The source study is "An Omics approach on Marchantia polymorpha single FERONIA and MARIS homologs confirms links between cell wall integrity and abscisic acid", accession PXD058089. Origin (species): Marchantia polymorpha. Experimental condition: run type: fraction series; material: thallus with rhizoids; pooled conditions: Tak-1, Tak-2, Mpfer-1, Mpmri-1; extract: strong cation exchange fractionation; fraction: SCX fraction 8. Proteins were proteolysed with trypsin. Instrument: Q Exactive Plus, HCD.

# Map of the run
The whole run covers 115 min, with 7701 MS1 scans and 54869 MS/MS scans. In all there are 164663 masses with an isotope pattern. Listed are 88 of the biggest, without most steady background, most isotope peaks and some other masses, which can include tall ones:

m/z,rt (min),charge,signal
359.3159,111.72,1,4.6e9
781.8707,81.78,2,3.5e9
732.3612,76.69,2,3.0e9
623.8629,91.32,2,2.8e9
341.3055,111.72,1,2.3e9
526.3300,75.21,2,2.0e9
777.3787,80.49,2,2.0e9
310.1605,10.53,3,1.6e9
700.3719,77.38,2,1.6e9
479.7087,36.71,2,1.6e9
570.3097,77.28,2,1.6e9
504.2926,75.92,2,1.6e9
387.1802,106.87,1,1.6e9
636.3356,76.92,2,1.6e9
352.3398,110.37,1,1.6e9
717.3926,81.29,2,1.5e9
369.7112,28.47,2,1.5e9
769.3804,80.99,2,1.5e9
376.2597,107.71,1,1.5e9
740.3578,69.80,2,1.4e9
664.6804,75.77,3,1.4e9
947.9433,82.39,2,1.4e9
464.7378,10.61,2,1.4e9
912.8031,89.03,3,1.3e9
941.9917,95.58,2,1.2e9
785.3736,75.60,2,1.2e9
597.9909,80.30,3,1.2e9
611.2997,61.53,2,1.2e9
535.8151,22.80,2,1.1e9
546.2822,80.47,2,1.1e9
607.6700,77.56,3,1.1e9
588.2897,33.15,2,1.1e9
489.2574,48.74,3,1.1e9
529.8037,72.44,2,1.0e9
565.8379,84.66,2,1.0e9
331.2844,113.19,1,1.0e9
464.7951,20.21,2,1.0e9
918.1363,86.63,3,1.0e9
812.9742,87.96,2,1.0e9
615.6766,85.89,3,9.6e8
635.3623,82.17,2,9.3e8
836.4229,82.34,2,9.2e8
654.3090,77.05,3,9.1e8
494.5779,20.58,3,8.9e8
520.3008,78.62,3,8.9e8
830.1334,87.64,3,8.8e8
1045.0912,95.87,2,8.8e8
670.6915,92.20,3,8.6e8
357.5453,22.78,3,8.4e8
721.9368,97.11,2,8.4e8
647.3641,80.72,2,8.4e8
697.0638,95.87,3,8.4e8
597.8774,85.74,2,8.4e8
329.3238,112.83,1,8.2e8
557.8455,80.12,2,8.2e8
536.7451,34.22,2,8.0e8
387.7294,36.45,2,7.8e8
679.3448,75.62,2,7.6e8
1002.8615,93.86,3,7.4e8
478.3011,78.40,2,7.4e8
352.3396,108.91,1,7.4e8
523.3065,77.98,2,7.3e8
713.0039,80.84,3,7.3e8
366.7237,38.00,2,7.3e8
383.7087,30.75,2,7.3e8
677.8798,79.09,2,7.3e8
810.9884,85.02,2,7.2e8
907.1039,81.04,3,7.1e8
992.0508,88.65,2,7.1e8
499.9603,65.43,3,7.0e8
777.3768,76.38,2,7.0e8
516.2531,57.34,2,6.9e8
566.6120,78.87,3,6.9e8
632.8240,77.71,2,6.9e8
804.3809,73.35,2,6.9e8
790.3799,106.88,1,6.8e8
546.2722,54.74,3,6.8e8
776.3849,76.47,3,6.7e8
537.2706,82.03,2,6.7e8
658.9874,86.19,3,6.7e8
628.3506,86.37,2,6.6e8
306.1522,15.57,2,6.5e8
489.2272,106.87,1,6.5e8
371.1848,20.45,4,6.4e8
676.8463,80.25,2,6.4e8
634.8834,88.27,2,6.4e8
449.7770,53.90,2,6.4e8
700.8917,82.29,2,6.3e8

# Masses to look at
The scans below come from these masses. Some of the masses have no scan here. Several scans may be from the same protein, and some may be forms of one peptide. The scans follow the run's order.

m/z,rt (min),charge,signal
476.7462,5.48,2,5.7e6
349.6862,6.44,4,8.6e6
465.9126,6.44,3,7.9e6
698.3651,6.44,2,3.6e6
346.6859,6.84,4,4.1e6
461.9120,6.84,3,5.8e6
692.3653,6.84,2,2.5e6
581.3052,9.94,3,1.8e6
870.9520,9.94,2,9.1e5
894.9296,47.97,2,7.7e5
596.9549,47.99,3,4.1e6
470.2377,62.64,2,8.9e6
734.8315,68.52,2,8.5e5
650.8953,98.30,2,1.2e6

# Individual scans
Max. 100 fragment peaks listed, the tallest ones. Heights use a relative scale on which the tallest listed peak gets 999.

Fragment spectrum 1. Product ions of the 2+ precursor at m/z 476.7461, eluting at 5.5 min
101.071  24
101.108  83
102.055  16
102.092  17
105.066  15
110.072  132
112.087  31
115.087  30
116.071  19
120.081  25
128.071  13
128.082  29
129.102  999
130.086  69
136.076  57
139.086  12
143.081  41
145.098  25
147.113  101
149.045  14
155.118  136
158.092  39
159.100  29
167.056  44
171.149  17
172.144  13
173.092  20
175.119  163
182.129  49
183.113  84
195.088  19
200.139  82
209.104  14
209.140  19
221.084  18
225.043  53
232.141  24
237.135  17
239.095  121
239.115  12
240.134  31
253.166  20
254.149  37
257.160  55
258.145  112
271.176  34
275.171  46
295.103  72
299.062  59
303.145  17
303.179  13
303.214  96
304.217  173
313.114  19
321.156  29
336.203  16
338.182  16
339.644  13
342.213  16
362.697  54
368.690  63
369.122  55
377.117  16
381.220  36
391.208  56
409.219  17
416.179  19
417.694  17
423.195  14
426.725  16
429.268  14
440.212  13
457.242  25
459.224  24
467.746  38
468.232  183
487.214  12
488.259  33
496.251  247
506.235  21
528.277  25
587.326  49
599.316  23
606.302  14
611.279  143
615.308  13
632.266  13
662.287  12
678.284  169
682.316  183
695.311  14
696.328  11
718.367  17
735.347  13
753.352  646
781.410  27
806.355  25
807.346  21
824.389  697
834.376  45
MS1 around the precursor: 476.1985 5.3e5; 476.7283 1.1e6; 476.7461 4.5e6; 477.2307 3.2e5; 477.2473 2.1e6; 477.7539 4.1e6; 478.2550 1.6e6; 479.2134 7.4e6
First choice: KAAADSAYR
Confidence in the match: 0.99
Ion assignments: a1 (101.11) | imm(R-NH3) (112.09) | AA-CO internal (115.09) | imm(Y) (136.08) | AA internal (143.08) | y1-NH3 (158.09) | a2 (172.14) | y1 (175.12) | b2-H2O (182.13) | b2-NH3 (183.11) | b2 (200.14) | b3-H2O (253.17) | b3-NH3 (254.15) | b3 (271.18) | y2-NH3 (321.16) | y2 (338.18) | b4 (342.21) | y3-H2O (391.21) | y3 (409.22) | b5-NH3 (440.21) | b5 (457.24) | precursor-NH3++ (468.23) | y4 (496.25) | y5 (611.28) | b7 (615.31) | y6 (682.32) | y7-H2O (735.35) | y7 (753.35) | y8 (824.39)

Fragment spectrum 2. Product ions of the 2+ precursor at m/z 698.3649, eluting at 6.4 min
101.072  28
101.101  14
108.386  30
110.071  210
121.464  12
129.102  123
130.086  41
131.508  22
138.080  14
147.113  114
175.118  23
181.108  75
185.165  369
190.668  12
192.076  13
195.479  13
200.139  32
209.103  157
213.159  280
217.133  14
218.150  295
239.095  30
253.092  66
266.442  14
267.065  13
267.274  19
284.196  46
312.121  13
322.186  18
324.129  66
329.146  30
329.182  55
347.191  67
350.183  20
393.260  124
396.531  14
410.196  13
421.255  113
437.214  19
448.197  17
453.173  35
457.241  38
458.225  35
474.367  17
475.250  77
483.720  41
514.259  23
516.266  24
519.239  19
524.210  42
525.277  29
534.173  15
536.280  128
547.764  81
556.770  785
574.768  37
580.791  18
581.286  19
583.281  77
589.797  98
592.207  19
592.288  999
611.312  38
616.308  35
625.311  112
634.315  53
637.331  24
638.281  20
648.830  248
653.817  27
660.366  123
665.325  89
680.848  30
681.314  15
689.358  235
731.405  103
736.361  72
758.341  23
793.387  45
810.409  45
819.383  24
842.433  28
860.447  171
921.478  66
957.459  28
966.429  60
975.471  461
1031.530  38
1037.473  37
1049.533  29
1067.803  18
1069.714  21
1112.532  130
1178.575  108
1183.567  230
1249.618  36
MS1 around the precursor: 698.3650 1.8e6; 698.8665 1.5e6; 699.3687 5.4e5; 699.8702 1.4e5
First choice: VIAHDEAGKQEAK
Confidence in the match: 0.99
Ion assignments: imm(Q) (101.07) | imm(H) (110.07) | y1-H2O (129.10) | y1-NH3 (130.09) | y1 (147.11) | AH-CO internal (181.11) | a2 (185.17) | y2-H2O (200.14) | AH internal (209.10) | b2 (213.16) | y2 (218.15) | HD internal (253.09) | b3 (284.20) | IAH internal (322.19) | AHD internal (324.13) | QEA internal (329.15) | y3-H2O (329.18) | y3 (347.19) | a4 (393.26) | b4 (421.26) | IAHD internal (437.21) | AHDE internal (453.17) | y4-H2O (457.24) | y4-NH3 (458.23) | y4 (475.25) | b10-H2O++ (516.27) | b10++ (525.28) | b5 (536.28) | y10-H2O++ (547.76) | y10++ (556.77) | b11-H2O++ (580.79) | y11-H2O++ (583.28) | b11++ (589.80) | y11++ (592.29) | b12-H2O++ (616.31) | b12++ (625.31) | a6 (637.33) | y12++ (648.83) | y6 (660.37) | b6 (665.33) | precursor-H2O++ (689.36) | y7 (731.41) | b7 (736.36) | b8 (793.39) | y8-H2O (842.43) | y8 (860.45) | b9 (921.48) | y9-H2O (957.46) | y9 (975.47) | b10-H2O (1031.53) | b10 (1049.53) | y10 (1112.53) | b11 (1178.58) | y11 (1183.57) | b12 (1249.62)

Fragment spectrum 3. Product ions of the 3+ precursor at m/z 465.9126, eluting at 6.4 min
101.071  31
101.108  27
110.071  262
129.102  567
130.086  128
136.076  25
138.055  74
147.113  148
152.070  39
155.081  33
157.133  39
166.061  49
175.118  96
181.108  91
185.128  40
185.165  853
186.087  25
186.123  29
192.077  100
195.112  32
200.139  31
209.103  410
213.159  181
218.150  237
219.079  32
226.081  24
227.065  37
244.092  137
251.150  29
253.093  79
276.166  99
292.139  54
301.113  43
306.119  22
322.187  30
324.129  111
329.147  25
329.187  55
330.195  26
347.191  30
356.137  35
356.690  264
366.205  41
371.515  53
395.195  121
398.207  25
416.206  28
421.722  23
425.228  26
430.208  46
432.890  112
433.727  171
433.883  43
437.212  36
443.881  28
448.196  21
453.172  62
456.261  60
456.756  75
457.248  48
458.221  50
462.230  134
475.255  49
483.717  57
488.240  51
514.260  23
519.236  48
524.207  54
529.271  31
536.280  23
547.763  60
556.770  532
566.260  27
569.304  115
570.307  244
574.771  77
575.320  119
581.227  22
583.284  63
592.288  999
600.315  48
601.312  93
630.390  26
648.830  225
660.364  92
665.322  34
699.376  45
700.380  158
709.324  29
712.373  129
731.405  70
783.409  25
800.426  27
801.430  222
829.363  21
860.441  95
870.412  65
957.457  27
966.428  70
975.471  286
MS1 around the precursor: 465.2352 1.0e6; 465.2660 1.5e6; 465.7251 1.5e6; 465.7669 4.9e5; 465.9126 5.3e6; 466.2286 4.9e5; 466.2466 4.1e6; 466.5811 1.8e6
Same neutral mass as scan 2, in a different charge state and at about the same time. The peaks in common include that scan's y4, y6, y7, y8, y9, y10++, y11++ and y12++.
First choice: VIAHDEAGKQEAK
Confidence in the match: 0.99
Ion assignments: imm(Q) (101.07) | imm(K) (101.11) | imm(H) (110.07) | y1-H2O (129.10) | y1-NH3 (130.09) | y1 (147.11) | IA-CO internal (157.13) | AH-CO internal (181.11) | IA internal (185.13) | a2 (185.17) | GK internal (186.12) | y2-H2O (200.14) | AH internal (209.10) | b2 (213.16) | y2 (218.15) | HD internal (253.09) | IAH internal (322.19) | AHD internal (324.13) | QEA internal (329.15) | y3 (347.19) | y7++ (366.21) | y10+++ (371.52) | y11+++ (395.20) | y8-H2O++ (421.72) | y12+++ (432.89) | IAHD internal (437.21) | AHDE internal (453.17) | y4-NH3 (458.22) | y4 (475.26) | y9++ (488.24) | b5 (536.28) | y10-H2O++ (547.76) | y10++ (556.77) | y11-H2O++ (583.28) | y11++ (592.29) | y12++ (648.83) | y6 (660.36) | b6 (665.32) | y7 (731.41) | y8 (860.44) | y9-H2O (957.46) | y9 (975.47)

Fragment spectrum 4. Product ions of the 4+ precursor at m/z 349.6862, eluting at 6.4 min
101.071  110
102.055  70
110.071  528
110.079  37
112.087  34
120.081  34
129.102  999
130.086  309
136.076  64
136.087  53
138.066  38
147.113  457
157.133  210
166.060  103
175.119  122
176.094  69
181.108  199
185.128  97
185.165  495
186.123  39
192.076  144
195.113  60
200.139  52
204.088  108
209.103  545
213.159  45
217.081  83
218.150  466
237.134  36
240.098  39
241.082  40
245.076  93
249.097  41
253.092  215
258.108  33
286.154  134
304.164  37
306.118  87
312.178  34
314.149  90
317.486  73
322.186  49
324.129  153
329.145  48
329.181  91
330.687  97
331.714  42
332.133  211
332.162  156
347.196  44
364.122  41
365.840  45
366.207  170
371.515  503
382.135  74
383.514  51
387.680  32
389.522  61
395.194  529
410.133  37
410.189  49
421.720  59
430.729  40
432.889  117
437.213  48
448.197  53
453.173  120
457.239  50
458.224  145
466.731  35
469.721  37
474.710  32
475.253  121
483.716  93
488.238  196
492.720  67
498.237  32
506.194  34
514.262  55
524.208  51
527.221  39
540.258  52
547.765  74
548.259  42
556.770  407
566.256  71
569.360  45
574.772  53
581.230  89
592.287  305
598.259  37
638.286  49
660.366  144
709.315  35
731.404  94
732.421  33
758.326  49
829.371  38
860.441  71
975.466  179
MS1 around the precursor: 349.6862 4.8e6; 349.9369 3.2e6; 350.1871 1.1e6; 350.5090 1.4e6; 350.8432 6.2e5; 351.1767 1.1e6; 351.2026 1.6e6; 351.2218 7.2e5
Same neutral mass as scan 3, in a different charge state and at about the same time. The peaks in common include scan 3's y8, y9, y9++, y10++, y10+++, y11++, y11+++ and y12+++.
First choice: VIAHDEAGKQEAK
Confidence in the match: 0.99
Ion assignments: imm(Q) (101.07) | imm(E) (102.06) | imm(H) (110.07) | y1-H2O (129.10) | y1-NH3 (130.09) | y1 (147.11) | IA-CO internal (157.13) | AH-CO internal (181.11) | IA internal (185.13) | a2 (185.17) | GK internal (186.12) | y2-H2O (200.14) | AH internal (209.10) | b2 (213.16) | DE-CO internal (217.08) | y2 (218.15) | QE-H2O internal (240.10) | DE internal (245.08) | HD internal (253.09) | QE internal (258.11) | IAH internal (322.19) | AHD internal (324.13) | QEA internal (329.15) | y3-H2O (329.18) | y6++ (330.69) | y3 (347.20) | HDE-H2O internal (364.12) | y7++ (366.21) | y10+++ (371.52) | HDE internal (382.14) | y11+++ (395.19) | y8-H2O++ (421.72) | y8++ (430.73) | y12+++ (432.89) | IAHD internal (437.21) | AHDE internal (453.17) | y4-H2O (457.24) | y4-NH3 (458.22) | y4 (475.25) | y9++ (488.24) | y10-H2O++ (547.77) | y10-NH3++ (548.26) | y10++ (556.77) | y11++ (592.29) | y6 (660.37) | y7 (731.40) | y8 (860.44) | y9 (975.47)

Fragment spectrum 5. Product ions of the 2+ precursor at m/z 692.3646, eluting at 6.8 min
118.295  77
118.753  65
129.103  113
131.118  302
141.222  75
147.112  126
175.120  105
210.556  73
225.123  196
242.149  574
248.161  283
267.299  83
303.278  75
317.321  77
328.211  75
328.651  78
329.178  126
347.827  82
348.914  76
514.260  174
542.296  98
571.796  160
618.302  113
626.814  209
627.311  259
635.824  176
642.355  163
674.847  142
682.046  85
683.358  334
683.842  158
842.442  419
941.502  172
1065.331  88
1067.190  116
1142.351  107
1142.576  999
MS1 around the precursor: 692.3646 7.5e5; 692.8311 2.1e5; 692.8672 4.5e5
First choice: IQSNVAEKHETK
Confidence in the match: 0.99
Ion assignments: y1-H2O (129.10) | y1 (147.11) | b2-NH3 (225.12) | b2 (242.15) | y2 (248.16) | b3 (329.18) | y4 (514.26) | b5 (542.30) | y10++ (571.80) | y11-H2O++ (626.81) | y11-NH3++ (627.31) | y11++ (635.82) | y5 (642.36) | precursor-H2O++ (683.36) | precursor-NH3++ (683.84) | y7 (842.44) | y8 (941.50) | y10 (1142.58)

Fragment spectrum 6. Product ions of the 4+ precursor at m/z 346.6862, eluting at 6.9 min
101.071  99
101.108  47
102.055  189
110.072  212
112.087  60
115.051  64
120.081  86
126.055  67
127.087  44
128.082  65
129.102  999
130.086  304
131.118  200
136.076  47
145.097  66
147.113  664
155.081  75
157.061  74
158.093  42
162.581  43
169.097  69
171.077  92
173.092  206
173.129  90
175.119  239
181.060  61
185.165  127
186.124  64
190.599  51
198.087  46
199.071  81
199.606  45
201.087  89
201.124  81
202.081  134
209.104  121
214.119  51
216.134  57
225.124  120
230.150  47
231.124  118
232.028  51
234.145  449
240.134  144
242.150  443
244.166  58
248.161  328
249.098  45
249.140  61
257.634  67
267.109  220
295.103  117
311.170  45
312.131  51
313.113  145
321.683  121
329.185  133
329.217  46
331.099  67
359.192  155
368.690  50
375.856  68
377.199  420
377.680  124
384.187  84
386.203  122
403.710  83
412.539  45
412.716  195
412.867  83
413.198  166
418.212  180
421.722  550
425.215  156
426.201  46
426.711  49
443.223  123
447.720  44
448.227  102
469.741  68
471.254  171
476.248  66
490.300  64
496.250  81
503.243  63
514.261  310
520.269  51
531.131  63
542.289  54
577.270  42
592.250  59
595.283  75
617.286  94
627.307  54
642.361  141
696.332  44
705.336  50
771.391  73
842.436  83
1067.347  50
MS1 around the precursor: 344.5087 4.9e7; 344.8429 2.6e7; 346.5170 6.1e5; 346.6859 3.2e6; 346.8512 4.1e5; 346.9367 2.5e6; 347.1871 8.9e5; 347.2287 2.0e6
The same neutral mass as scan 5, in a different charge state and at about the same time. The peaks in common include that scan's b2, b3, b5, y1, y2, y4, y5 and y7.
First choice: IQSNVAEKHETK
Confidence in the match: 0.99
Ion assignments: imm(Q) (101.07) | imm(K) (101.11) | imm(E) (102.06) | imm(H) (110.07) | y1-H2O (129.10) | y1-NH3 (130.09) | y1 (147.11) | AE-CO internal (173.09) | NV-CO internal (186.12) | AE internal (201.09) | SN internal (202.08) | NV internal (214.12) | b2-NH3 (225.12) | y2-H2O (230.15) | b2 (242.15) | y2 (248.16) | HE-H2O internal (249.10) | y4++ (257.63) | HE internal (267.11) | b3-H2O (311.17) | y5++ (321.68) | b3 (329.19) | y3-H2O (359.19) | y3 (377.20) | y6++ (386.20) | y7-H2O++ (412.72) | y7++ (421.72) | b4-H2O (425.22) | b4-NH3 (426.20) | b4 (443.22) | y8++ (471.25) | y4-H2O (496.25) | y4 (514.26) | b5 (542.29) | y11-NH3++ (627.31) | y5 (642.36) | y6 (771.39) | y7 (842.44)

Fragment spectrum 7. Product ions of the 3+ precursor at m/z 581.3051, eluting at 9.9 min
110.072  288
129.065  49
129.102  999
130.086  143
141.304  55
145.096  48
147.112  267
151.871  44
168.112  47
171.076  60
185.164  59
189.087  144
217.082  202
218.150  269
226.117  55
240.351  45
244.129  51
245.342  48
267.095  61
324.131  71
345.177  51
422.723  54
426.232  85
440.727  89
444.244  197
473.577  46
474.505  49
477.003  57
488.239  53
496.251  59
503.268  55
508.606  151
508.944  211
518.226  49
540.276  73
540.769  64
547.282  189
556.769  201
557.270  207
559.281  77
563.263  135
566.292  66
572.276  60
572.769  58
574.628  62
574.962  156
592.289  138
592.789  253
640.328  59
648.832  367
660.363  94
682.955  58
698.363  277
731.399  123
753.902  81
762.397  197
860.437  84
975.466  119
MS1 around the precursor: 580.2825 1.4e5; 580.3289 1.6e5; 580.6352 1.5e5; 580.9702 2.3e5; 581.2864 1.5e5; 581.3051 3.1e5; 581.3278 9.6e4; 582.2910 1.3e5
First choice: TDKVIAHDEAGKQEAK selected as M+2
Confidence in the match: 0.99
Ion assignments: imm(H) (110.07) | AG internal (129.07) | y1-H2O (129.10) | y1-NH3 (130.09) | y1 (147.11) | a2 (189.09) | b2 (217.08) | y2 (218.15) | DK internal (244.13) | AHD internal (324.13) | b3 (345.18) | b4-H2O (426.23) | b8++ (440.73) | b4 (444.24) | y9++ (488.24) | b9-H2O++ (496.25) | y14+++ (508.61) | y14+++ isotope (508.94) | b10++ (540.77) | y10++ (556.77) | y10++ isotope (557.27) | precursor-H2O+++ (574.63) | precursor-NH3+++ (574.96) | y11++ (592.29) | y11++ isotope (592.79) | y12++ (648.83) | y6 (660.36) | y13++ (698.36) | y7 (731.40) | y14-NH3++ (753.90) | y8 (860.44) | y9 (975.47)

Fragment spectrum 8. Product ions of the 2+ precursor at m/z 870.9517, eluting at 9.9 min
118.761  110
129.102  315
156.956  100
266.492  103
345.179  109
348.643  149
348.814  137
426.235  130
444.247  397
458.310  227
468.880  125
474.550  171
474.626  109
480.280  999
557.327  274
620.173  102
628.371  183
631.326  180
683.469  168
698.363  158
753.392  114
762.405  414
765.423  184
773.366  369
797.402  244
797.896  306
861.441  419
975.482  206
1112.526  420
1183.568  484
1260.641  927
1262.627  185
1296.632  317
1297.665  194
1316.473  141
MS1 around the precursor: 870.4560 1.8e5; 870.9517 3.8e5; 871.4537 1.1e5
First choice: TDKVIAHDEAGKQEAK selected as M+1
Confidence in the match: 0.90
Ion assignments: y1-H2O (129.10) | b3 (345.18) | b4-H2O (426.24) | b4 (444.25) | b5 (557.33) | b6 (628.37) | y13++ (698.36) | y14++ (762.41) | b7 (765.42) | b15++ (797.40) | b15++ isotope (797.90) | precursor-H2O++ (861.44) | y9 (975.48) | y10 (1112.53) | y11 (1183.57) | y12 (1296.63)

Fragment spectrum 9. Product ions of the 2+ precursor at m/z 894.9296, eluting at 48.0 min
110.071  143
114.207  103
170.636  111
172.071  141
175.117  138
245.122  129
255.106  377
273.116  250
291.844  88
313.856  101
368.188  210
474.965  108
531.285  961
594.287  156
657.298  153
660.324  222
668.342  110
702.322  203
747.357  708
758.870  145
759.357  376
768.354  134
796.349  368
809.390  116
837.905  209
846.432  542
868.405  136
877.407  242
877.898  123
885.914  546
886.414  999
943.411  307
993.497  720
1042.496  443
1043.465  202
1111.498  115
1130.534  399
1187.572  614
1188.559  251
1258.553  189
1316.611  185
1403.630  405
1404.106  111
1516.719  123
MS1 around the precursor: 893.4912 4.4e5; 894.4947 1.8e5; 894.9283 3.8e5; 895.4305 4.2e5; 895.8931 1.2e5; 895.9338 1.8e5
First choice: NGTLSEGHFVSEPTTGR
Confidence in the match: 0.99
Ion assignments: imm(H) (110.07) | b2 (172.07) | y1 (175.12) | a3 (245.12) | b3-H2O (255.11) | b3 (273.12) | b4-H2O (368.19) | y5 (531.29) | y11++ (594.29) | y6 (660.32) | y13++ (702.32) | y7 (747.36) | y14++ (758.87) | a8 (768.35) | b8 (796.35) | y15++ (809.39) | y16++ (837.91) | y8 (846.43) | precursor-H2O++ (885.91) | precursor-NH3++ (886.41) | b9 (943.41) | y9 (993.50) | b10 (1042.50) | b11-H2O (1111.50) | y10 (1130.53) | y11 (1187.57) | b12 (1258.55) | y12 (1316.61) | y13 (1403.63) | y14 (1516.72)

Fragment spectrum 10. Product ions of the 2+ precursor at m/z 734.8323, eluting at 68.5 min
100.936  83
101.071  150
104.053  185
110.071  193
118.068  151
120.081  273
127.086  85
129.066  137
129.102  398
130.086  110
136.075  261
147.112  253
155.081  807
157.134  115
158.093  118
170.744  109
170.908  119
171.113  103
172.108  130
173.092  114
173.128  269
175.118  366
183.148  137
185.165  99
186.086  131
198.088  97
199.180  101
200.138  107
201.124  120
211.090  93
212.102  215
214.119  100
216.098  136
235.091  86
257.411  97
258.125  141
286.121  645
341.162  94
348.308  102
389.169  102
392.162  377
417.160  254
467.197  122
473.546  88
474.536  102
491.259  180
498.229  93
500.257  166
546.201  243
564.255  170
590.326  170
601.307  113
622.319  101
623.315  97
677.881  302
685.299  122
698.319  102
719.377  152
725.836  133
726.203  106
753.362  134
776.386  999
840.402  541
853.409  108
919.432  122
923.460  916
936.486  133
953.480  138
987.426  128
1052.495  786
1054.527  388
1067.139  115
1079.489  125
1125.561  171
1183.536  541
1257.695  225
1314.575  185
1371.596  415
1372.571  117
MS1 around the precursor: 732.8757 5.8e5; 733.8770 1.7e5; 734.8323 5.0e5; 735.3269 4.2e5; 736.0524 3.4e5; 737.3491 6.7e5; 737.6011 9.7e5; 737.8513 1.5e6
First choice: PGMMEFGEVQSTR
Confidence in the match: 0.99
Ion assignments: imm(Q) (101.07) | imm(M) (104.05) | imm(F) (120.08) | a2 (127.09) | b2 (155.08) | y1-NH3 (158.09) | y1 (175.12) | QS-H2O internal (198.09) | QS internal (216.10) | a3 (258.13) | b3 (286.12) | a4 (389.17) | b4 (417.16) | y4 (491.26) | b5 (546.20) | y5 (590.33) | y7 (776.39) | y8 (923.46) | y9 (1052.50) | y10 (1183.54) | y11 (1314.58) | y12 (1371.60)

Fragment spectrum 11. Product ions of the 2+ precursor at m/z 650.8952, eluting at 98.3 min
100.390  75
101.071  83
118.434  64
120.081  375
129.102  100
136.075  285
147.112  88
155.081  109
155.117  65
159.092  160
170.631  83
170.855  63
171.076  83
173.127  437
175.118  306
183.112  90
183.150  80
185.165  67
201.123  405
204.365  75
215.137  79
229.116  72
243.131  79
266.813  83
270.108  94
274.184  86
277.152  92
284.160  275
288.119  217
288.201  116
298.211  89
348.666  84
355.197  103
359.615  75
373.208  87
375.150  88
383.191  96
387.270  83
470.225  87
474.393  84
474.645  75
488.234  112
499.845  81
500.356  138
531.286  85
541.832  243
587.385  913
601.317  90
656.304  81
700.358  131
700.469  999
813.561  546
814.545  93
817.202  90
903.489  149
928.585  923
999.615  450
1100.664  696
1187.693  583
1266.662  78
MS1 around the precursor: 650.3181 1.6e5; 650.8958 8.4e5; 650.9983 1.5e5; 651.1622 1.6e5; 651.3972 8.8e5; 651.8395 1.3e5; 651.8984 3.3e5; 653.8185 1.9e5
First choice: ISTADLLSLVLR
Confidence in the match: 0.99
Ion assignments: a2 (173.13) | y1 (175.12) | b2-H2O (183.11) | b2 (201.12) | DL internal (229.12) | TAD-H2O internal (270.11) | b3-H2O (284.16) | TAD internal (288.12) | y2 (288.20) | b4-H2O (355.20) | b4 (373.21) | STAD internal (375.15) | y3 (387.27) | b5-H2O (470.23) | b5 (488.23) | y4 (500.36) | y10-H2O++ (541.83) | y5 (587.39) | b6 (601.32) | y6 (700.47) | y8 (928.59) | y9 (999.62) | y10 (1100.66) | y11 (1187.69)

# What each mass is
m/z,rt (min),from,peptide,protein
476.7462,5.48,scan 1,KAAADSAYR,Uncharacterized protein (A0A176VE94)
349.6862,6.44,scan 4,VIAHDEAGKQEAK,Uncharacterized protein (A0A176VE94)
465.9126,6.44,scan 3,VIAHDEAGKQEAK,Uncharacterized protein (A0A176VE94)
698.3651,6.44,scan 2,VIAHDEAGKQEAK,Uncharacterized protein (A0A176VE94)
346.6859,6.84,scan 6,IQSNVAEKHETK,Uncharacterized protein (A0A176VE94)
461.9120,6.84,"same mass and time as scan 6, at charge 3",IQSNVAEKHETK,Uncharacterized protein (A0A176VE94)
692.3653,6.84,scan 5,IQSNVAEKHETK,Uncharacterized protein (A0A176VE94)
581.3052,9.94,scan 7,TDKVIAHDEAGKQEAK selected as M+2,Uncharacterized protein (A0A176VE94)
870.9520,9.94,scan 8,TDKVIAHDEAGKQEAK selected as M+1,Uncharacterized protein (A0A176VE94)
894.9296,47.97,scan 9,NGTLSEGHFVSEPTTGR,Ran guanine nucleotide release factor (A0A176VGS7)
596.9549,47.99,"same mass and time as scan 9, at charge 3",NGTLSEGHFVSEPTTGR,Ran guanine nucleotide release factor (A0A176VGS7)
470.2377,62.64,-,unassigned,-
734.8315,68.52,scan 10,PGMMEFGEVQSTR,Ran guanine nucleotide release factor (A0A176VGS7)
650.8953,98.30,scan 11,ISTADLLSLVLR,Ran guanine nucleotide release factor (A0A176VGS7)

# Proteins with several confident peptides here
- Scans 1, 2, 3, 4, 5, 6, 7 and 8: 4 peptides of Uncharacterized protein (AXG93_3810s1100, A0A176VE94). These scans cover residues 37-52, 70-81 and 88-96 of its 102 residues.
- Scans 9, 10 and 11: 3 peptides of Ran guanine nucleotide release factor (AXG93_2584s1440, A0A176VGS7). These scans cover residues 2-31 and 210-221 of its 233 residues.